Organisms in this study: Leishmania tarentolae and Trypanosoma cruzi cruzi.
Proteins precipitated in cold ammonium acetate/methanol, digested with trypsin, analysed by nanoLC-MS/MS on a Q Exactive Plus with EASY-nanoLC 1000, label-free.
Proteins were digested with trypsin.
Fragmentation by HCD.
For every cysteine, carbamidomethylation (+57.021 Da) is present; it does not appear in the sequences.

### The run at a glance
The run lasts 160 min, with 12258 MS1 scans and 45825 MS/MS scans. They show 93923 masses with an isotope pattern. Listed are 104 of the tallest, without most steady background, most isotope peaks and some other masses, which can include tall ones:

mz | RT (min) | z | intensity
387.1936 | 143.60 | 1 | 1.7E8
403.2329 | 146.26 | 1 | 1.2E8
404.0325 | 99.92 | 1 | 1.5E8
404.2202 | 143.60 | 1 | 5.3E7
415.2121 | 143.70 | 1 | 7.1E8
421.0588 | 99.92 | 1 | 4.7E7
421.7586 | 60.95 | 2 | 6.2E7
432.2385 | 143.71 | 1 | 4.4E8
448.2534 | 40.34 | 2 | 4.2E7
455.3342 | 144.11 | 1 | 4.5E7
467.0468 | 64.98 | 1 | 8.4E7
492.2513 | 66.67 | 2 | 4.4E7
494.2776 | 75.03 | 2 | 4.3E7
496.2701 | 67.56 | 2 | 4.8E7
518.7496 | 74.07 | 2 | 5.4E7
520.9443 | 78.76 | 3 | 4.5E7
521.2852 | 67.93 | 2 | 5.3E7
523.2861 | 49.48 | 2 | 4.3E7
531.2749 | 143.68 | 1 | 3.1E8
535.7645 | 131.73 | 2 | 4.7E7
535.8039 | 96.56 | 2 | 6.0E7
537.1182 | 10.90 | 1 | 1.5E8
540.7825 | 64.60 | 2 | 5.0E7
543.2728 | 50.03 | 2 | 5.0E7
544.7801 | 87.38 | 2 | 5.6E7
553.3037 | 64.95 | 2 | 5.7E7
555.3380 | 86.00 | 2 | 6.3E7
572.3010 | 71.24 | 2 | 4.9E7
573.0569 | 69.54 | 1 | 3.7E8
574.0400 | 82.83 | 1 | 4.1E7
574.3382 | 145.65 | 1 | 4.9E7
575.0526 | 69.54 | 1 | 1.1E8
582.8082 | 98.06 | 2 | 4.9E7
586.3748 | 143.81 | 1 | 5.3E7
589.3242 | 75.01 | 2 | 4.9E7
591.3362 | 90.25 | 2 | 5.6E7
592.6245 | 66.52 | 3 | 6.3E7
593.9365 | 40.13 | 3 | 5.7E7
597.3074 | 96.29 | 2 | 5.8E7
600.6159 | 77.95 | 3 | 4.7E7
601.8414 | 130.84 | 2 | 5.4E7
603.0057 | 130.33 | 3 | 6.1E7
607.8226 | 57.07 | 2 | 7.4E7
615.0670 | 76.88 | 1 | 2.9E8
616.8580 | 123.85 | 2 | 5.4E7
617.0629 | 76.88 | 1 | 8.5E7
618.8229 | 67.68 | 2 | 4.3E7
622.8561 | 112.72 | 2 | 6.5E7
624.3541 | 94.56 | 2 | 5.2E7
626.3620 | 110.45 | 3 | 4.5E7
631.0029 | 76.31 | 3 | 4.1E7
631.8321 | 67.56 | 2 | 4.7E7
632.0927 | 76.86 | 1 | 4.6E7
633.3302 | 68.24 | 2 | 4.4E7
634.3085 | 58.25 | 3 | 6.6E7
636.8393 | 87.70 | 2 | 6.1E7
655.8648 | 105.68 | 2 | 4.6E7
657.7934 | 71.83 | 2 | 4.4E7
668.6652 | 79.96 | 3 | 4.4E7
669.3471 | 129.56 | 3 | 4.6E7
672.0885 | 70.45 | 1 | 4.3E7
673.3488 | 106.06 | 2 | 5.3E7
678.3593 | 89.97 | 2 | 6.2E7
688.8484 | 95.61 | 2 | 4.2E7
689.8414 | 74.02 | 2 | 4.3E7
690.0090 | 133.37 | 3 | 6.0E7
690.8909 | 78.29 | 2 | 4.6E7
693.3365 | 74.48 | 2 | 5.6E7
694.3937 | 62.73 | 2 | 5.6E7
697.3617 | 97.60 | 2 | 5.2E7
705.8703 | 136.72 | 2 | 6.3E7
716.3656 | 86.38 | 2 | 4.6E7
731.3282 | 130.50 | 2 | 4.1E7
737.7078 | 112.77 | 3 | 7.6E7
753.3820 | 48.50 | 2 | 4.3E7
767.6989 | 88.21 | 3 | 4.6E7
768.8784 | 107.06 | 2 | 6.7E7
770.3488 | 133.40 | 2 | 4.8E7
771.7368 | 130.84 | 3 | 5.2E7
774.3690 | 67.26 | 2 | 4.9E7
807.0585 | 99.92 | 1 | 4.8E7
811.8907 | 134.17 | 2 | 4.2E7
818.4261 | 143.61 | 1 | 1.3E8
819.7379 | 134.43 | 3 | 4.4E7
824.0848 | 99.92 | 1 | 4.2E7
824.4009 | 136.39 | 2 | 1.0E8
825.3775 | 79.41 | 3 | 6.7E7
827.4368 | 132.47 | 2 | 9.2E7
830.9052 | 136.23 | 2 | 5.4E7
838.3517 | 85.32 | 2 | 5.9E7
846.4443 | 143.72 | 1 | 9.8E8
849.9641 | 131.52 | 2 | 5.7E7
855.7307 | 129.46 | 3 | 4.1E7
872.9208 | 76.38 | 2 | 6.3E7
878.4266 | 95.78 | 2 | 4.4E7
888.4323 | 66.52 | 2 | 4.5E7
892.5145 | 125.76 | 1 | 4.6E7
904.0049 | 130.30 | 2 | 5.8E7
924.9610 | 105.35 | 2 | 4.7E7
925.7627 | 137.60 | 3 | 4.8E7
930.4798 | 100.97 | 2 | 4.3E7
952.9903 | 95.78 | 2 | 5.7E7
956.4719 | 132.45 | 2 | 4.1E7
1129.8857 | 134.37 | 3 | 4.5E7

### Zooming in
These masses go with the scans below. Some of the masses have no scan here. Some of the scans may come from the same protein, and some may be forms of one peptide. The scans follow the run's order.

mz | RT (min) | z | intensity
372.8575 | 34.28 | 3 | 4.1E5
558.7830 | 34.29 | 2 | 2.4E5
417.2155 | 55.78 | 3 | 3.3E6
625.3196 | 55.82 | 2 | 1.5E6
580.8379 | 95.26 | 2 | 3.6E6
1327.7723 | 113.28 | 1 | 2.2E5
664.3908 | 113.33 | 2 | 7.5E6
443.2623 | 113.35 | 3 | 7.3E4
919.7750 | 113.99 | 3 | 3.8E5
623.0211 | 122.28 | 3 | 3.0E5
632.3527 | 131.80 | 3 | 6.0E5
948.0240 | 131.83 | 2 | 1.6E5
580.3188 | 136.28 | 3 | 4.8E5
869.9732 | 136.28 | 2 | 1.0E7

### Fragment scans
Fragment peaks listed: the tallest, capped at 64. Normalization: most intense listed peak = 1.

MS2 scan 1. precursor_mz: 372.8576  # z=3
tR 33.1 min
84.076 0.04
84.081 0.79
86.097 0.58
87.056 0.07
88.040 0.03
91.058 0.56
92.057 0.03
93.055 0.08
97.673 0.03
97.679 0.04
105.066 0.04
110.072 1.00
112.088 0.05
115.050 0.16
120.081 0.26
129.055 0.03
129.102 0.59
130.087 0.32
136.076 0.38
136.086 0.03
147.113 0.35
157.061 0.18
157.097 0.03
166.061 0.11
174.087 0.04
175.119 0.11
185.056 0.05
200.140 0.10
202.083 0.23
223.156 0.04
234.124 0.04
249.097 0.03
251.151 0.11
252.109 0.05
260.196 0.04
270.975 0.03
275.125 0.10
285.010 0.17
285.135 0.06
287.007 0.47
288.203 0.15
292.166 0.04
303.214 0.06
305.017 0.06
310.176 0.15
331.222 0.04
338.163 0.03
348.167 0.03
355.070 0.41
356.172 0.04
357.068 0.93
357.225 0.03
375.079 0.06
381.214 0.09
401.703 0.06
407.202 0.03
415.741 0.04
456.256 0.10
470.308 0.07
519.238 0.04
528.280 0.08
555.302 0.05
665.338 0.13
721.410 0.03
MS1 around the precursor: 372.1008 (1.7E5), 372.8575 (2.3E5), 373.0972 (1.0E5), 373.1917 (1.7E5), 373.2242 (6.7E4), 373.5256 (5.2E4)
Sequence: SNIHHFAYK
ID confidence: 99%
Source protein: Uncharacterized protein (LtaPh_1409300, A0A640KDJ8)
Peak assignments:
84.076 0.04 unassigned
84.081 0.79 Imm-K-17
86.097 0.58 Imm-L/I
87.056 0.07 Imm-N
88.040 0.03 unassigned
91.058 0.56 unassigned
92.057 0.03 unassigned
93.055 0.08 unassigned
97.673 0.03 unassigned
97.679 0.04 unassigned
105.066 0.04 unassigned
110.072 1.00 Imm-H
112.088 0.05 unassigned
115.050 0.16 unassigned
120.081 0.26 Imm-F
129.055 0.03 unassigned
129.102 0.59 y1-18
130.087 0.32 y1-17
136.076 0.38 Imm-Y
136.086 0.03 unassigned
147.113 0.35 y1
157.061 0.18 unassigned
157.097 0.03 unassigned
166.061 0.11 unassigned
174.087 0.04 a2
175.119 0.11 unassigned
185.056 0.05 b2-17
200.140 0.10 unassigned
202.083 0.23 b2
223.156 0.04 unassigned
234.124 0.04 unassigned
249.097 0.03 unassigned
251.151 0.11 unassigned
252.109 0.05 unassigned
260.196 0.04 unassigned
270.975 0.03 unassigned
275.125 0.10 unassigned
285.010 0.17 unassigned
285.135 0.06 unassigned
287.007 0.47 unassigned
288.203 0.15 unassigned
292.166 0.04 y2-18
303.214 0.06 unassigned
305.017 0.06 unassigned
310.176 0.15 y2
331.222 0.04 unassigned
338.163 0.03 unassigned
348.167 0.03 unassigned
355.070 0.41 unassigned
356.172 0.04 HFA internal
357.068 0.93 unassigned
357.225 0.03 unassigned
375.079 0.06 unassigned
381.214 0.09 y3
401.703 0.06 y6^2
407.202 0.03 unassigned
415.741 0.04 unassigned
456.256 0.10 unassigned
470.308 0.07 unassigned
519.238 0.04 HFAY internal
528.280 0.08 y4
555.302 0.05 unassigned
665.338 0.13 y5
721.410 0.03 unassigned

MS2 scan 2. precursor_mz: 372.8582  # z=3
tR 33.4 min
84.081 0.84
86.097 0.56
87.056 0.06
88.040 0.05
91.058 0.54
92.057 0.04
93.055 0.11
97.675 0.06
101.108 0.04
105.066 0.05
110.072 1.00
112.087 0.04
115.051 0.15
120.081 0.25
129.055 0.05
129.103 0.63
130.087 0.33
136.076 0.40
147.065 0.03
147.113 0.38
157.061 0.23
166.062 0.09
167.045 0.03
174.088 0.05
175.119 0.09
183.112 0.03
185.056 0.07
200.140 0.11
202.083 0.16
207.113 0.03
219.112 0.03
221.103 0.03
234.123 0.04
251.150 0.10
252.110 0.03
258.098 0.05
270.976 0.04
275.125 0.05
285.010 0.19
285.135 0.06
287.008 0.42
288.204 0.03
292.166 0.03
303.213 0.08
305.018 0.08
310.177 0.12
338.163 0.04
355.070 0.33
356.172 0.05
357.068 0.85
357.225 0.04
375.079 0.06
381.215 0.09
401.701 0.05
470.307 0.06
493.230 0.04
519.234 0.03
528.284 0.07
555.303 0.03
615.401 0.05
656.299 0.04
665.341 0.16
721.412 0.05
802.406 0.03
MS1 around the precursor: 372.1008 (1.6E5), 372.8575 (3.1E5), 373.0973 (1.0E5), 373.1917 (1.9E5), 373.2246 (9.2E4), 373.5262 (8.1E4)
The same precursor as scan 1 and at about the same time. The peaks in common include that scan's b2, y1, y2, y3, y4, y5 and y6^2.
Sequence: SNIHHFAYK
ID confidence: 99%
Source protein: Uncharacterized protein (LtaPh_1409300, A0A640KDJ8)
Peak assignments:
84.081 0.84 Imm-K-17
86.097 0.56 Imm-L/I
87.056 0.06 Imm-N
88.040 0.05 unassigned
91.058 0.54 unassigned
92.057 0.04 unassigned
93.055 0.11 unassigned
97.675 0.06 unassigned
101.108 0.04 Imm-K
105.066 0.05 unassigned
110.072 1.00 Imm-H
112.087 0.04 unassigned
115.051 0.15 unassigned
120.081 0.25 Imm-F
129.055 0.05 unassigned
129.103 0.63 y1-18
130.087 0.33 y1-17
136.076 0.40 Imm-Y
147.065 0.03 unassigned
147.113 0.38 y1
157.061 0.23 unassigned
166.062 0.09 unassigned
167.045 0.03 unassigned
174.088 0.05 a2
175.119 0.09 unassigned
183.112 0.03 unassigned
185.056 0.07 b2-17
200.140 0.11 unassigned
202.083 0.16 b2
207.113 0.03 unassigned
219.112 0.03 unassigned
221.103 0.03 unassigned
234.123 0.04 unassigned
251.150 0.10 unassigned
252.110 0.03 unassigned
258.098 0.05 unassigned
270.976 0.04 unassigned
275.125 0.05 unassigned
285.010 0.19 unassigned
285.135 0.06 unassigned
287.008 0.42 unassigned
288.204 0.03 unassigned
292.166 0.03 y2-18
303.213 0.08 unassigned
305.018 0.08 unassigned
310.177 0.12 y2
338.163 0.04 unassigned
355.070 0.33 unassigned
356.172 0.05 HFA internal
357.068 0.85 unassigned
357.225 0.04 unassigned
375.079 0.06 unassigned
381.215 0.09 y3
401.701 0.05 y6^2
470.307 0.06 unassigned
493.230 0.04 HHFA internal
519.234 0.03 HFAY internal
528.284 0.07 y4
555.303 0.03 unassigned
615.401 0.05 unassigned
656.299 0.04 unassigned
665.341 0.16 y5
721.412 0.05 unassigned
802.406 0.03 y6

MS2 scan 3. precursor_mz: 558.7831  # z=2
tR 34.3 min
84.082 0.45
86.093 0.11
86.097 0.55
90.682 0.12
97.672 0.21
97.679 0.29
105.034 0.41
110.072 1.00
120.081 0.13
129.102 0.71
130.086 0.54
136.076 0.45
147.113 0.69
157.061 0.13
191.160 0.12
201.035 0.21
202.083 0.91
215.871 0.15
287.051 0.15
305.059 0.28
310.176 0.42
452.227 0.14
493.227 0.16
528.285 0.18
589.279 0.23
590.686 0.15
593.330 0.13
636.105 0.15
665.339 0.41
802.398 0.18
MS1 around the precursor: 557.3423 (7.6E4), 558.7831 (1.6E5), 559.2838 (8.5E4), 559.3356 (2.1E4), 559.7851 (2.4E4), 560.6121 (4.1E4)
The same neutral mass as scan 1, at another charge. Shared peaks include scan 1's b2, y1, y2, y4 and y5.
Sequence: SNIHHFAYK
ID confidence: 99%
Source protein: Uncharacterized protein (LtaPh_1409300, A0A640KDJ8)
Peak assignments:
84.082 0.45 Imm-K-17
86.093 0.11 unassigned
86.097 0.55 Imm-L/I
90.682 0.12 unassigned
97.672 0.21 unassigned
97.679 0.29 unassigned
105.034 0.41 unassigned
110.072 1.00 Imm-H
120.081 0.13 Imm-F
129.102 0.71 y1-18
130.086 0.54 y1-17
136.076 0.45 Imm-Y
147.113 0.69 y1
157.061 0.13 unassigned
191.160 0.12 unassigned
201.035 0.21 unassigned
202.083 0.91 b2
215.871 0.15 unassigned
287.051 0.15 unassigned
305.059 0.28 unassigned
310.176 0.42 y2
452.227 0.14 b4
493.227 0.16 HHFA internal
528.285 0.18 y4
589.279 0.23 b5
590.686 0.15 unassigned
593.330 0.13 unassigned
636.105 0.15 unassigned
665.339 0.41 y5
802.398 0.18 y6

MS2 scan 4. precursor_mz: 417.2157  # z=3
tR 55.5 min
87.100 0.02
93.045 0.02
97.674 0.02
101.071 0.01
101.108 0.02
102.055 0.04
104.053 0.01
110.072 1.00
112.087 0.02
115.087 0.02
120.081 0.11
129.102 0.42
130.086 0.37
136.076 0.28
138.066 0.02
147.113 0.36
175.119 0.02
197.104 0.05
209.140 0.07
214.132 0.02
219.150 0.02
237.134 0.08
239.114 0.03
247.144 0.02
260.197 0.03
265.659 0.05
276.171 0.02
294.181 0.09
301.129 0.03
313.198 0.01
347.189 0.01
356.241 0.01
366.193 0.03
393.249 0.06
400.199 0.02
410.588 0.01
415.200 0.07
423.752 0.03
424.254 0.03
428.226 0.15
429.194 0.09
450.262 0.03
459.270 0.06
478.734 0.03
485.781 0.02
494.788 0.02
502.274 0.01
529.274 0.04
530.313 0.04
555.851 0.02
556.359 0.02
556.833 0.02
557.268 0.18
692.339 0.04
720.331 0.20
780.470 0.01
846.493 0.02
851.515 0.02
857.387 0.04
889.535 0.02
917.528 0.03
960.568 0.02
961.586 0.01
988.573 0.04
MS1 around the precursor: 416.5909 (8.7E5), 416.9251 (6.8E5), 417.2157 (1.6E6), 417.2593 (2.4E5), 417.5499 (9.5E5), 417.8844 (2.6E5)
Sequence: GRVDEYHVFK
ID confidence: 99%
Source protein: Uncharacterized protein (LtaPh_1409300, A0A640KDJ8)
Peak assignments:
87.100 0.02 unassigned
93.045 0.02 unassigned
97.674 0.02 unassigned
101.071 0.01 unassigned
101.108 0.02 Imm-K
102.055 0.04 Imm-E
104.053 0.01 unassigned
110.072 1.00 Imm-H
112.087 0.02 Imm-R-17
115.087 0.02 unassigned
120.081 0.11 Imm-F
129.102 0.42 y1-18
130.086 0.37 y1-17
136.076 0.28 Imm-Y
138.066 0.02 unassigned
147.113 0.36 y1
175.119 0.02 unassigned
197.104 0.05 b2-17
209.140 0.07 HV-28 internal
214.132 0.02 b2
219.150 0.02 VF-28 internal
237.134 0.08 HV internal
239.114 0.03 unassigned
247.144 0.02 VF internal
260.197 0.03 unassigned
265.659 0.05 y4^2
276.171 0.02 y2-18
294.181 0.09 y2
301.129 0.03 YH internal
313.198 0.01 b3
347.189 0.01 y5^2
356.241 0.01 unassigned
366.193 0.03 unassigned
393.249 0.06 y3
400.199 0.02 YHV internal
410.588 0.01 unassigned
415.200 0.07 unassigned
423.752 0.03 unassigned
424.254 0.03 unassigned
428.226 0.15 b4
429.194 0.09 b7^2
450.262 0.03 unassigned
459.270 0.06 unassigned
478.734 0.03 b8^2
485.781 0.02 unassigned
494.788 0.02 unassigned
502.274 0.01 unassigned
529.274 0.04 a5
530.313 0.04 y4
555.851 0.02 unassigned
556.359 0.02 unassigned
556.833 0.02 unassigned
557.268 0.18 b5
692.339 0.04 a6
720.331 0.20 b6
780.470 0.01 unassigned
846.493 0.02 unassigned
851.515 0.02 unassigned
857.387 0.04 b7
889.535 0.02 unassigned
917.528 0.03 unassigned
960.568 0.02 unassigned
961.586 0.01 unassigned
988.573 0.04 unassigned

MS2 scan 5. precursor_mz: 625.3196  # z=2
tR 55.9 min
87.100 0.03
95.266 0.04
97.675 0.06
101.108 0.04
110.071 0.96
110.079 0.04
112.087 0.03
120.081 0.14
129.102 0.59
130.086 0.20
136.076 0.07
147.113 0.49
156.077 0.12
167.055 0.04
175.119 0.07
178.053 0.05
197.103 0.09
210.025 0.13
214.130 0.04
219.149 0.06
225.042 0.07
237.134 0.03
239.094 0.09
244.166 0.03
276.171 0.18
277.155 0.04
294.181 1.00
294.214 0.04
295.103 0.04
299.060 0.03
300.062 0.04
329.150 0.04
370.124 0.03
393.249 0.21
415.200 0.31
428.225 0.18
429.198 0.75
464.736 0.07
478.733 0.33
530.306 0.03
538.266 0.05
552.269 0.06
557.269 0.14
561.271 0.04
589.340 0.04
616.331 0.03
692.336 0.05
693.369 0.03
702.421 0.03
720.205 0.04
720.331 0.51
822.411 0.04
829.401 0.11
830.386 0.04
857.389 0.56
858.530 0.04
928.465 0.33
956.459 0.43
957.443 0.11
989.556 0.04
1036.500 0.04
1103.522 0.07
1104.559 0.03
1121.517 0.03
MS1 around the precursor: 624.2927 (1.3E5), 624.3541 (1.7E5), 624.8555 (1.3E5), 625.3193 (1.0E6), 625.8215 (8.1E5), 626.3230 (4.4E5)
The same neutral mass as scan 4, in a different charge state and at about the same time. Shared peaks include scan 4's b6, b7, b7^2, b8^2, y1, y2, y3 and y4.
Sequence: GRVDEYHVFK
ID confidence: 99%
Source protein: Uncharacterized protein (LtaPh_1409300, A0A640KDJ8)
Peak assignments:
87.100 0.03 unassigned
95.266 0.04 unassigned
97.675 0.06 unassigned
101.108 0.04 Imm-K
110.071 0.96 Imm-H
110.079 0.04 unassigned
112.087 0.03 Imm-R-17
120.081 0.14 Imm-F
129.102 0.59 y1-18
130.086 0.20 y1-17
136.076 0.07 Imm-Y
147.113 0.49 y1
156.077 0.12 unassigned
167.055 0.04 unassigned
175.119 0.07 unassigned
178.053 0.05 unassigned
197.103 0.09 b2-17
210.025 0.13 unassigned
214.130 0.04 b2
219.149 0.06 unassigned
225.042 0.07 unassigned
237.134 0.03 HV internal
239.094 0.09 unassigned
244.166 0.03 unassigned
276.171 0.18 y2-18
277.155 0.04 y2-17
294.181 1.00 y2
294.214 0.04 unassigned
295.103 0.04 unassigned
299.060 0.03 unassigned
300.062 0.04 unassigned
329.150 0.04 unassigned
370.124 0.03 unassigned
393.249 0.21 y3
415.200 0.31 unassigned
428.225 0.18 b4
429.198 0.75 b7^2
464.736 0.07 unassigned
478.733 0.33 b8^2
530.306 0.03 y4
538.266 0.05 unassigned
552.269 0.06 b9^2
557.269 0.14 b5
561.271 0.04 unassigned
589.340 0.04 unassigned
616.331 0.03 unassigned
692.336 0.05 a6
693.369 0.03 y5
702.421 0.03 unassigned
720.205 0.04 unassigned
720.331 0.51 b6
822.411 0.04 y6
829.401 0.11 unassigned
830.386 0.04 unassigned
857.389 0.56 b7
858.530 0.04 unassigned
928.465 0.33 a8
956.459 0.43 b8
957.443 0.11 unassigned
989.556 0.04 unassigned
1036.500 0.04 y8
1103.522 0.07 b9
1104.559 0.03 unassigned
1121.517 0.03 unassigned

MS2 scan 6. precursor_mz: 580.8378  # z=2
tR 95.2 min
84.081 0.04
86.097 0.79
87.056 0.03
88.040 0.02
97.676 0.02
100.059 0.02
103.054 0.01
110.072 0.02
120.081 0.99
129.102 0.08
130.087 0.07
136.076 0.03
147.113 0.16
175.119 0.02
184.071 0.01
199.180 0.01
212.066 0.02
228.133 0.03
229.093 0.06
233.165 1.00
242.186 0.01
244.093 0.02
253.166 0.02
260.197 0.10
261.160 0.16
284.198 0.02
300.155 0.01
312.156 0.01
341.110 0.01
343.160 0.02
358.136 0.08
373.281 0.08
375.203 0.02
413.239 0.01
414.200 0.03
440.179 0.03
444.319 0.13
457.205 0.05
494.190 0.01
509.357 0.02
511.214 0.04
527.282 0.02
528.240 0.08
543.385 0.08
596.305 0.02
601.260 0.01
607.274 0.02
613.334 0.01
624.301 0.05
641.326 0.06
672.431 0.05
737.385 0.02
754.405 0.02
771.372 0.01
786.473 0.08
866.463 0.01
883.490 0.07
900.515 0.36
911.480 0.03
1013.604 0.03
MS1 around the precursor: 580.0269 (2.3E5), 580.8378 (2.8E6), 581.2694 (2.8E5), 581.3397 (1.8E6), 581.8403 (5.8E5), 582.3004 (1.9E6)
Sequence: FINNEVALIK
ID confidence: 99%
Source protein: Uncharacterized protein (LtaPh_1409300, A0A640KDJ8)
Peak assignments:
84.081 0.04 Imm-K-17
86.097 0.79 Imm-L/I
87.056 0.03 Imm-N
88.040 0.02 unassigned
97.676 0.02 unassigned
100.059 0.02 unassigned
103.054 0.01 unassigned
110.072 0.02 unassigned
120.081 0.99 Imm-F
129.102 0.08 y1-18
130.087 0.07 y1-17
136.076 0.03 unassigned
147.113 0.16 y1
175.119 0.02 unassigned
184.071 0.01 unassigned
199.180 0.01 unassigned
212.066 0.02 unassigned
228.133 0.03 IN internal
229.093 0.06 NN internal
233.165 1.00 a2
242.186 0.01 y2-18
244.093 0.02 NE internal
253.166 0.02 unassigned
260.197 0.10 y2
261.160 0.16 b2
284.198 0.02 VAL internal
300.155 0.01 EVA internal
312.156 0.01 unassigned
341.110 0.01 unassigned
343.160 0.02 NEV internal
358.136 0.08 NNE internal
373.281 0.08 y3
375.203 0.02 b3
413.239 0.01 EVAL internal
414.200 0.03 NEVA internal
440.179 0.03 unassigned
444.319 0.13 y4
457.205 0.05 NNEV internal
494.190 0.01 unassigned
509.357 0.02 unassigned
511.214 0.04 unassigned
527.282 0.02 unassigned
528.240 0.08 unassigned
543.385 0.08 y5
596.305 0.02 unassigned
601.260 0.01 b5-17
607.274 0.02 unassigned
613.334 0.01 unassigned
624.301 0.05 unassigned
641.326 0.06 unassigned
672.431 0.05 y6
737.385 0.02 unassigned
754.405 0.02 unassigned
771.372 0.01 b7-17
786.473 0.08 y7
866.463 0.01 unassigned
883.490 0.07 y8-17
900.515 0.36 y8
911.480 0.03 unassigned
1013.604 0.03 y9

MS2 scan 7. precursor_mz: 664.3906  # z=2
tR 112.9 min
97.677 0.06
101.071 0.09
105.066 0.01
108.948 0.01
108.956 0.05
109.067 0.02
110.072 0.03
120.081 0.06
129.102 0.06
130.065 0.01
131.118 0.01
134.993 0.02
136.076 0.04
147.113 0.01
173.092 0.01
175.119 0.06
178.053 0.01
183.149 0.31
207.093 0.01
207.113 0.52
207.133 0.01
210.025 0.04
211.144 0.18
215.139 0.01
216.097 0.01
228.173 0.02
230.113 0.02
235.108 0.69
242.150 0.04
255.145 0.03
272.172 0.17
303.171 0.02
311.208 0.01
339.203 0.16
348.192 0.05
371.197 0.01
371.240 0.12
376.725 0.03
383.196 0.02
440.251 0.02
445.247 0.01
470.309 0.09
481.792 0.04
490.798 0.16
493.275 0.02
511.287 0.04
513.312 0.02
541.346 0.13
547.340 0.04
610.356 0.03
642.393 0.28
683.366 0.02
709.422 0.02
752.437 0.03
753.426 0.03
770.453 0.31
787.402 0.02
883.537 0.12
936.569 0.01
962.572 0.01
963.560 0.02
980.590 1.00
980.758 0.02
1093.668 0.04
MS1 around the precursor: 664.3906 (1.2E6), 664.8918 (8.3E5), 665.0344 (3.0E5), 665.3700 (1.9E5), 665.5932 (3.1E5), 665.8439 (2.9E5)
Sequence: SFIPLQTAVVPR
ID confidence: 99%
Source protein: Uncharacterized protein (LtaPh_1409300, A0A640KDJ8)
Peak assignments:
97.677 0.06 unassigned
101.071 0.09 Imm-Q
105.066 0.01 unassigned
108.948 0.01 unassigned
108.956 0.05 unassigned
109.067 0.02 unassigned
110.072 0.03 unassigned
120.081 0.06 Imm-F
129.102 0.06 unassigned
130.065 0.01 unassigned
131.118 0.01 unassigned
134.993 0.02 unassigned
136.076 0.04 unassigned
147.113 0.01 unassigned
173.092 0.01 TA internal
175.119 0.06 y1
178.053 0.01 unassigned
183.149 0.31 IP-28 internal
207.093 0.01 unassigned
207.113 0.52 a2
207.133 0.01 unassigned
210.025 0.04 unassigned
211.144 0.18 IP internal
215.139 0.01 unassigned
216.097 0.01 unassigned
228.173 0.02 unassigned
230.113 0.02 QT internal
235.108 0.69 b2
242.150 0.04 LQ internal
255.145 0.03 y2-17
272.172 0.17 y2
303.171 0.02 unassigned
311.208 0.01 unassigned
339.203 0.16 PLQ internal
348.192 0.05 b3
371.197 0.01 unassigned
371.240 0.12 y3
376.725 0.03 y7-18^2
383.196 0.02 unassigned
440.251 0.02 PLQT internal
445.247 0.01 b4
470.309 0.09 y4
481.792 0.04 y9-18^2
490.798 0.16 y9^2
493.275 0.02 unassigned
511.287 0.04 PLQTA internal
513.312 0.02 unassigned
541.346 0.13 y5
547.340 0.04 y10^2
610.356 0.03 PLQTAV internal
642.393 0.28 y6
683.366 0.02 unassigned
709.422 0.02 unassigned
752.437 0.03 y7-18
753.426 0.03 y7-17
770.453 0.31 y7
787.402 0.02 unassigned
883.537 0.12 y8
936.569 0.01 unassigned
962.572 0.01 y9-18
963.560 0.02 y9-17
980.590 1.00 y9
980.758 0.02 unassigned
1093.668 0.04 y10

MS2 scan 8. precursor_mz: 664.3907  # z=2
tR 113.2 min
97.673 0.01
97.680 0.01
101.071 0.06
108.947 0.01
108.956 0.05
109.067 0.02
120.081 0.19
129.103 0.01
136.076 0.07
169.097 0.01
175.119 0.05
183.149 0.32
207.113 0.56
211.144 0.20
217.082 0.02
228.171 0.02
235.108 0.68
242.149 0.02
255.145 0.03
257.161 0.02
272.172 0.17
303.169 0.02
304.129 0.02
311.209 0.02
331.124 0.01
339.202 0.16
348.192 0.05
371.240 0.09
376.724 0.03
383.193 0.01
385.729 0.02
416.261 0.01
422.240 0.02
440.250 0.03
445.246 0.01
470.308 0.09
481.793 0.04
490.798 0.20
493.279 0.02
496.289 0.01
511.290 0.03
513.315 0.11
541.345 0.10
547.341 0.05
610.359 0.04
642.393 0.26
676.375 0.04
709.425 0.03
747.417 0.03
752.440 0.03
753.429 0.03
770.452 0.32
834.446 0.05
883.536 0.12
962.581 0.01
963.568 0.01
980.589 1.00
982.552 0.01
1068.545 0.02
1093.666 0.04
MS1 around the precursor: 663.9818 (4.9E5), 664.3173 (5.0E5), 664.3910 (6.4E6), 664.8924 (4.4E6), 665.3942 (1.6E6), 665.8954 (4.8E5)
The same precursor as scan 7 and at about the same time. Shared peaks include scan 7's y5, y6, y7, y8, y9, y9^2, y10 and y10^2.
Sequence: SFIPLQTAVVPR
ID confidence: 99%
Source protein: Uncharacterized protein (LtaPh_1409300, A0A640KDJ8)
Peak assignments:
97.673 0.01 unassigned
97.680 0.01 unassigned
101.071 0.06 Imm-Q
108.947 0.01 unassigned
108.956 0.05 unassigned
109.067 0.02 unassigned
120.081 0.19 Imm-F
129.103 0.01 unassigned
136.076 0.07 unassigned
169.097 0.01 unassigned
175.119 0.05 y1
183.149 0.32 IP-28 internal
207.113 0.56 a2
211.144 0.20 IP internal
217.082 0.02 unassigned
228.171 0.02 unassigned
235.108 0.68 b2
242.149 0.02 LQ internal
255.145 0.03 y2-17
257.161 0.02 unassigned
272.172 0.17 y2
303.169 0.02 unassigned
304.129 0.02 unassigned
311.209 0.02 unassigned
331.124 0.01 unassigned
339.202 0.16 PLQ internal
348.192 0.05 b3
371.240 0.09 y3
376.724 0.03 y7-18^2
383.193 0.01 unassigned
385.729 0.02 y7^2
416.261 0.01 unassigned
422.240 0.02 unassigned
440.250 0.03 PLQT internal
445.246 0.01 b4
470.308 0.09 y4
481.793 0.04 y9-18^2
490.798 0.20 y9^2
493.279 0.02 unassigned
496.289 0.01 unassigned
511.290 0.03 PLQTA internal
513.315 0.11 unassigned
541.345 0.10 y5
547.341 0.05 y10^2
610.359 0.04 PLQTAV internal
642.393 0.26 y6
676.375 0.04 unassigned
709.425 0.03 unassigned
747.417 0.03 unassigned
752.440 0.03 y7-18
753.429 0.03 y7-17
770.452 0.32 y7
834.446 0.05 unassigned
883.536 0.12 y8
962.581 0.01 y9-18
963.568 0.01 y9-17
980.589 1.00 y9
982.552 0.01 unassigned
1068.545 0.02 unassigned
1093.666 0.04 y10

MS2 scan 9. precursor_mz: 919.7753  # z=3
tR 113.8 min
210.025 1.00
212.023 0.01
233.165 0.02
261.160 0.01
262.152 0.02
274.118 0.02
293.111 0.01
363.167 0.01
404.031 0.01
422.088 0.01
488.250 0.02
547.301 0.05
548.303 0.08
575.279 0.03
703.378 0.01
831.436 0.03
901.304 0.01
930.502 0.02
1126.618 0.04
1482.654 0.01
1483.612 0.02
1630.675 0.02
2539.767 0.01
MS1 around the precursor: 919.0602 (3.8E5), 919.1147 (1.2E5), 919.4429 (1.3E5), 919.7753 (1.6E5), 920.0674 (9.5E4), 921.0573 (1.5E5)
Sequence: GSFALTMHTDYEEFPVVQKSPESR with an M+2 precursor
ID confidence: 90%
Source protein: Uncharacterized protein (LtaPh_1409300, A0A640KDJ8)
Peak assignments:
210.025 1.00 unassigned
212.023 0.01 unassigned
233.165 0.02 unassigned
261.160 0.01 unassigned
262.152 0.02 y2
274.118 0.02 b3-18
293.111 0.01 unassigned
363.167 0.01 b4
404.031 0.01 unassigned
422.088 0.01 unassigned
488.250 0.02 y4
547.301 0.05 unassigned
548.303 0.08 unassigned
575.279 0.03 y5
703.378 0.01 y6
831.436 0.03 y7
901.304 0.01 unassigned
930.502 0.02 y8
1126.618 0.04 y10
1482.654 0.01 unassigned
1483.612 0.02 unassigned
1630.675 0.02 unassigned
2539.767 0.01 unassigned

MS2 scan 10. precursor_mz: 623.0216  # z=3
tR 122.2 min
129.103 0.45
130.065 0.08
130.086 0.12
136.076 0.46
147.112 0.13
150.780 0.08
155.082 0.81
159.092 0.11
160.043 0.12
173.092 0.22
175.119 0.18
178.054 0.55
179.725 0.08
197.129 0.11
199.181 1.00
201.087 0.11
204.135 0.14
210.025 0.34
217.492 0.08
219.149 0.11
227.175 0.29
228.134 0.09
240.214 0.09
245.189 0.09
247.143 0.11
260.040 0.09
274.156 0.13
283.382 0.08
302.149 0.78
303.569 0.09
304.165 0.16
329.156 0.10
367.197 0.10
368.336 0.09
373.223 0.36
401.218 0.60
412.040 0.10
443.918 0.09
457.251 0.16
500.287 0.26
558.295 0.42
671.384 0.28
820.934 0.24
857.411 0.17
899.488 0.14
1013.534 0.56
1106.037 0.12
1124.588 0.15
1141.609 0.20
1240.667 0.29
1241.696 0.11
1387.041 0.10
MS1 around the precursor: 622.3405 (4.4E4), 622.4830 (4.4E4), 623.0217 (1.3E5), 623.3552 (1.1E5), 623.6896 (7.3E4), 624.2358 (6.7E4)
Sequence: not identified

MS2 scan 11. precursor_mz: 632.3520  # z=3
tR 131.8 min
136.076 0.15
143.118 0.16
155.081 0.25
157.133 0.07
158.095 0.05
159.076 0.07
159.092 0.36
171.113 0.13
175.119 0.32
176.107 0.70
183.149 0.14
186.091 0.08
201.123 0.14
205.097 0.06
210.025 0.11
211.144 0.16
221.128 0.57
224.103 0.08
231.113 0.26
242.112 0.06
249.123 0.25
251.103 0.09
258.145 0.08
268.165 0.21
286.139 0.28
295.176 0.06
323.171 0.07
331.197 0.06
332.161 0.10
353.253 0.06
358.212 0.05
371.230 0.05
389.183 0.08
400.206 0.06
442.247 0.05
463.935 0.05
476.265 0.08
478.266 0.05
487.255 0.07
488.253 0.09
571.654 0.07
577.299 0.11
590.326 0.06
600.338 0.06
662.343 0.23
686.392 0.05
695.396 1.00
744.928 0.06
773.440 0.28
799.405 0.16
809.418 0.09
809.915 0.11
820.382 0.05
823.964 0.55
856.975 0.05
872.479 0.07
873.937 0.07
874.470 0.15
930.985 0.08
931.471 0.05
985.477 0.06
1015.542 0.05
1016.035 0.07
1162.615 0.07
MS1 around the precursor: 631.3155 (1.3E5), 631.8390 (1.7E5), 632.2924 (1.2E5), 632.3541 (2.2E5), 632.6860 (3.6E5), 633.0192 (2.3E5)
Sequence: FTTGVPLFEITALSSRR
ID confidence: 90%
Source protein: Uncharacterized protein (LtaPh_1409300, A0A640KDJ8)
Peak assignments:
136.076 0.15 unassigned
143.118 0.16 unassigned
155.081 0.25 unassigned
157.133 0.07 unassigned
158.095 0.05 y1-17
159.076 0.07 TG internal
159.092 0.36 unassigned
171.113 0.13 unassigned
175.119 0.32 y1
176.107 0.70 unassigned
183.149 0.14 PL-28 internal
186.091 0.08 unassigned
201.123 0.14 LS internal
205.097 0.06 unassigned
210.025 0.11 unassigned
211.144 0.16 PL internal
221.128 0.57 a2
224.103 0.08 unassigned
231.113 0.26 b2-18
242.112 0.06 unassigned
249.123 0.25 b2
251.103 0.09 unassigned
258.145 0.08 TGV internal
268.165 0.21 unassigned
286.139 0.28 unassigned
295.176 0.06 unassigned
323.171 0.07 unassigned
331.197 0.06 unassigned
332.161 0.10 b3-18
353.253 0.06 unassigned
358.212 0.05 PLF internal
371.230 0.05 unassigned
389.183 0.08 b4-18
400.206 0.06 unassigned
442.247 0.05 unassigned
463.935 0.05 unassigned
476.265 0.08 unassigned
478.266 0.05 unassigned
487.255 0.07 PLFE internal
488.253 0.09 b5-18
571.654 0.07 unassigned
577.299 0.11 unassigned
590.326 0.06 y10^2
600.338 0.06 PLFEI internal
662.343 0.23 unassigned
686.392 0.05 y12-18^2
695.396 1.00 y12^2
744.928 0.06 y13^2
773.440 0.28 y14^2
799.405 0.16 unassigned
809.418 0.09 unassigned
809.915 0.11 unassigned
820.382 0.05 unassigned
823.964 0.55 y15^2
856.975 0.05 unassigned
872.479 0.07 unassigned
873.937 0.07 unassigned
874.470 0.15 unassigned
930.985 0.08 unassigned
931.471 0.05 unassigned
985.477 0.06 unassigned
1015.542 0.05 unassigned
1016.035 0.07 unassigned
1162.615 0.07 y10-17
Apparently also in the isolation window: DYWHWMGLR/2 at m/z 632.29, with y4 476.265, y5 662.343, y6 799.405, y7 985.477

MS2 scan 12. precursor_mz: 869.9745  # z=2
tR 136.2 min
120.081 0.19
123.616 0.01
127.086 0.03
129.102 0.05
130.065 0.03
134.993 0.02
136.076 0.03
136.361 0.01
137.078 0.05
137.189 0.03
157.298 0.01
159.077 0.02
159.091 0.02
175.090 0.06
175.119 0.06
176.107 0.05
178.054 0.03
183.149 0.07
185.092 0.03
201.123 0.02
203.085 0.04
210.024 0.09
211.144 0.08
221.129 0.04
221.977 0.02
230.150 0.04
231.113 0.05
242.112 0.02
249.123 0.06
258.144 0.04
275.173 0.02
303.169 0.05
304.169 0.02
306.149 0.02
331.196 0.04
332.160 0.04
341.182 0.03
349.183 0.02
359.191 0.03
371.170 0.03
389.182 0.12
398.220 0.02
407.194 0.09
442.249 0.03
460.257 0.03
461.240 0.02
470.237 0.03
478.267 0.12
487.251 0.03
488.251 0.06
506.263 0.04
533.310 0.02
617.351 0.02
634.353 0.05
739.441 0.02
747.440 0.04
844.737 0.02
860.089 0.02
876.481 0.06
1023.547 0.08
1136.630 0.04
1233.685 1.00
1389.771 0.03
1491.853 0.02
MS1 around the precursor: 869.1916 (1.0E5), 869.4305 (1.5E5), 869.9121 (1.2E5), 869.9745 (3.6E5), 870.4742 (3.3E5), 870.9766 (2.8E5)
Relative to scan 11, this peptide measures about 156.10 Da lighter. Recurring here: that scan's b2 and y1. Moved by the same mass, divided by the ion's charge: scan 11's y12^2 to 617.351 (y11^2 here).
Sequence: FTTGVPLFEITALSSR
ID confidence: 99%
Source protein: Uncharacterized protein (LtaPh_1409300, A0A640KDJ8)
Peak assignments:
120.081 0.19 Imm-F
123.616 0.01 unassigned
127.086 0.03 unassigned
129.102 0.05 unassigned
130.065 0.03 unassigned
134.993 0.02 unassigned
136.076 0.03 unassigned
136.361 0.01 unassigned
137.078 0.05 unassigned
137.189 0.03 unassigned
157.298 0.01 unassigned
159.077 0.02 TG internal
159.091 0.02 unassigned
175.090 0.06 unassigned
175.119 0.06 y1
176.107 0.05 unassigned
178.054 0.03 unassigned
183.149 0.07 PL-28 internal
185.092 0.03 unassigned
201.123 0.02 LS internal
203.085 0.04 unassigned
210.024 0.09 unassigned
211.144 0.08 PL internal
221.129 0.04 a2
221.977 0.02 unassigned
230.150 0.04 unassigned
231.113 0.05 b2-18
242.112 0.02 unassigned
249.123 0.06 b2
258.144 0.04 TGV internal
275.173 0.02 unassigned
303.169 0.05 unassigned
304.169 0.02 unassigned
306.149 0.02 unassigned
331.196 0.04 unassigned
332.160 0.04 b3-18
341.182 0.03 unassigned
349.183 0.02 y3
359.191 0.03 TTGV internal
371.170 0.03 unassigned
389.182 0.12 b4-18
398.220 0.02 unassigned
407.194 0.09 b4
442.249 0.03 unassigned
460.257 0.03 unassigned
461.240 0.02 unassigned
470.237 0.03 unassigned
478.267 0.12 a5
487.251 0.03 unassigned
488.251 0.06 b5-18
506.263 0.04 b5
533.310 0.02 y5
617.351 0.02 y11^2
634.353 0.05 y6
739.441 0.02 unassigned
747.440 0.04 y7
844.737 0.02 unassigned
860.089 0.02 unassigned
876.481 0.06 y8
1023.547 0.08 y9
1136.630 0.04 y10
1233.685 1.00 y11
1389.771 0.03 y13
1491.853 0.02 unassigned

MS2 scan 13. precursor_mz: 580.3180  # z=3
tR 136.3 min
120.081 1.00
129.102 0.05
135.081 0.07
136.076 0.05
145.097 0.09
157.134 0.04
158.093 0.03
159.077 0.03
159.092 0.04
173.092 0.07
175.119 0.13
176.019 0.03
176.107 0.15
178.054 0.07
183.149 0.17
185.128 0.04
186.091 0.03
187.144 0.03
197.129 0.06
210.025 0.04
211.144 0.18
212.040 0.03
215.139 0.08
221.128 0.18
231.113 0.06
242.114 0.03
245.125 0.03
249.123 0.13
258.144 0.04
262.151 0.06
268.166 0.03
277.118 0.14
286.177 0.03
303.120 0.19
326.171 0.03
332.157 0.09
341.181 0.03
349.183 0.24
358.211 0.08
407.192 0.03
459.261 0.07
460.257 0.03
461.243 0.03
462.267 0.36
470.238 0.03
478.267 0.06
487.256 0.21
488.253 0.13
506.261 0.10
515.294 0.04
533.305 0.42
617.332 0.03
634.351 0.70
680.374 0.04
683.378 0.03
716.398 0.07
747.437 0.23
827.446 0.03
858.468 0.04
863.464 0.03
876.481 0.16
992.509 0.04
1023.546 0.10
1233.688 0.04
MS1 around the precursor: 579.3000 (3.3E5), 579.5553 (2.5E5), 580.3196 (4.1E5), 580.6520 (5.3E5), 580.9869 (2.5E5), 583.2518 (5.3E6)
Same neutral mass as scan 12, in a different charge state and at about the same time. Shared peaks include scan 12's y1, y3, y5, y6, y7, y8, y9 and y11.
Sequence: FTTGVPLFEITALSSR
ID confidence: 99%
Source protein: Uncharacterized protein (LtaPh_1409300, A0A640KDJ8)
Peak assignments:
120.081 1.00 Imm-F
129.102 0.05 unassigned
135.081 0.07 unassigned
136.076 0.05 unassigned
145.097 0.09 TA-28 internal
157.134 0.04 AL-28 internal
158.093 0.03 y1-17
159.077 0.03 TG internal
159.092 0.04 unassigned
173.092 0.07 TA internal
175.119 0.13 y1
176.019 0.03 unassigned
176.107 0.15 unassigned
178.054 0.07 unassigned
183.149 0.17 PL-28 internal
185.128 0.04 AL internal
186.091 0.03 unassigned
187.144 0.03 IT-28 internal
197.129 0.06 VP internal
210.025 0.04 unassigned
211.144 0.18 PL internal
212.040 0.03 unassigned
215.139 0.08 IT internal
221.128 0.18 a2
231.113 0.06 b2-18
242.114 0.03 unassigned
245.125 0.03 y2-17
249.123 0.13 b2
258.144 0.04 TGV internal
262.151 0.06 y2
268.166 0.03 ITA-18 internal
277.118 0.14 FE internal
286.177 0.03 ITA internal
303.120 0.19 unassigned
326.171 0.03 unassigned
332.157 0.09 b3-18
341.181 0.03 unassigned
349.183 0.24 y3
358.211 0.08 PLF internal
407.192 0.03 b4
459.261 0.07 unassigned
460.257 0.03 unassigned
461.243 0.03 unassigned
462.267 0.36 y4
470.238 0.03 unassigned
478.267 0.06 a5
487.256 0.21 PLFE internal
488.253 0.13 b5-18
506.261 0.10 b5
515.294 0.04 y5-18
533.305 0.42 y5
617.332 0.03 unassigned
634.351 0.70 y6
680.374 0.04 unassigned
683.378 0.03 unassigned
716.398 0.07 b7
747.437 0.23 y7
827.446 0.03 unassigned
858.468 0.04 y8-18
863.464 0.03 b8
876.481 0.16 y8
992.509 0.04 b9
1023.546 0.10 y9
1233.688 0.04 y11

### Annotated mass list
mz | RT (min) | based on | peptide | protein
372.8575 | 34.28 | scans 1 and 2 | SNIHHFAYK | Uncharacterized protein (A0A640KDJ8)
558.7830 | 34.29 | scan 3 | SNIHHFAYK | Uncharacterized protein (A0A640KDJ8)
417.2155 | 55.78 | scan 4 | GRVDEYHVFK | Uncharacterized protein (A0A640KDJ8)
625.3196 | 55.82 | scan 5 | GRVDEYHVFK | Uncharacterized protein (A0A640KDJ8)
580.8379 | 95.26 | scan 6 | FINNEVALIK | Uncharacterized protein (A0A640KDJ8)
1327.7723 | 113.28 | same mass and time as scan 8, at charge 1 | SFIPLQTAVVPR | Uncharacterized protein (A0A640KDJ8)
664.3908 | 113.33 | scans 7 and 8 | SFIPLQTAVVPR | Uncharacterized protein (A0A640KDJ8)
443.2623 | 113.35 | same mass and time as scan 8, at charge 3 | SFIPLQTAVVPR | Uncharacterized protein (A0A640KDJ8)
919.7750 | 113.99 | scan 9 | GSFALTMHTDYEEFPVVQKSPESR with an M+2 precursor | Uncharacterized protein (A0A640KDJ8)
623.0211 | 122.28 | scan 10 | unlabelled | -
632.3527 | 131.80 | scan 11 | FTTGVPLFEITALSSRR | Uncharacterized protein (A0A640KDJ8)
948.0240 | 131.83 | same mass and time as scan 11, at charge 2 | FTTGVPLFEITALSSRR | Uncharacterized protein (A0A640KDJ8)
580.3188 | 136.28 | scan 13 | FTTGVPLFEITALSSR | Uncharacterized protein (A0A640KDJ8)
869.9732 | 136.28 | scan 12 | FTTGVPLFEITALSSR | Uncharacterized protein (A0A640KDJ8)

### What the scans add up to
- Scans 1, 2, 3, 4, 5, 6, 7, 8, 9, 11, 12 and 13: 7 peptides of Uncharacterized protein (LtaPh_1409300, A0A640KDJ8). These scans cover residues 37-46, 78-101, 107-132 and 147-168 of its 168 residues.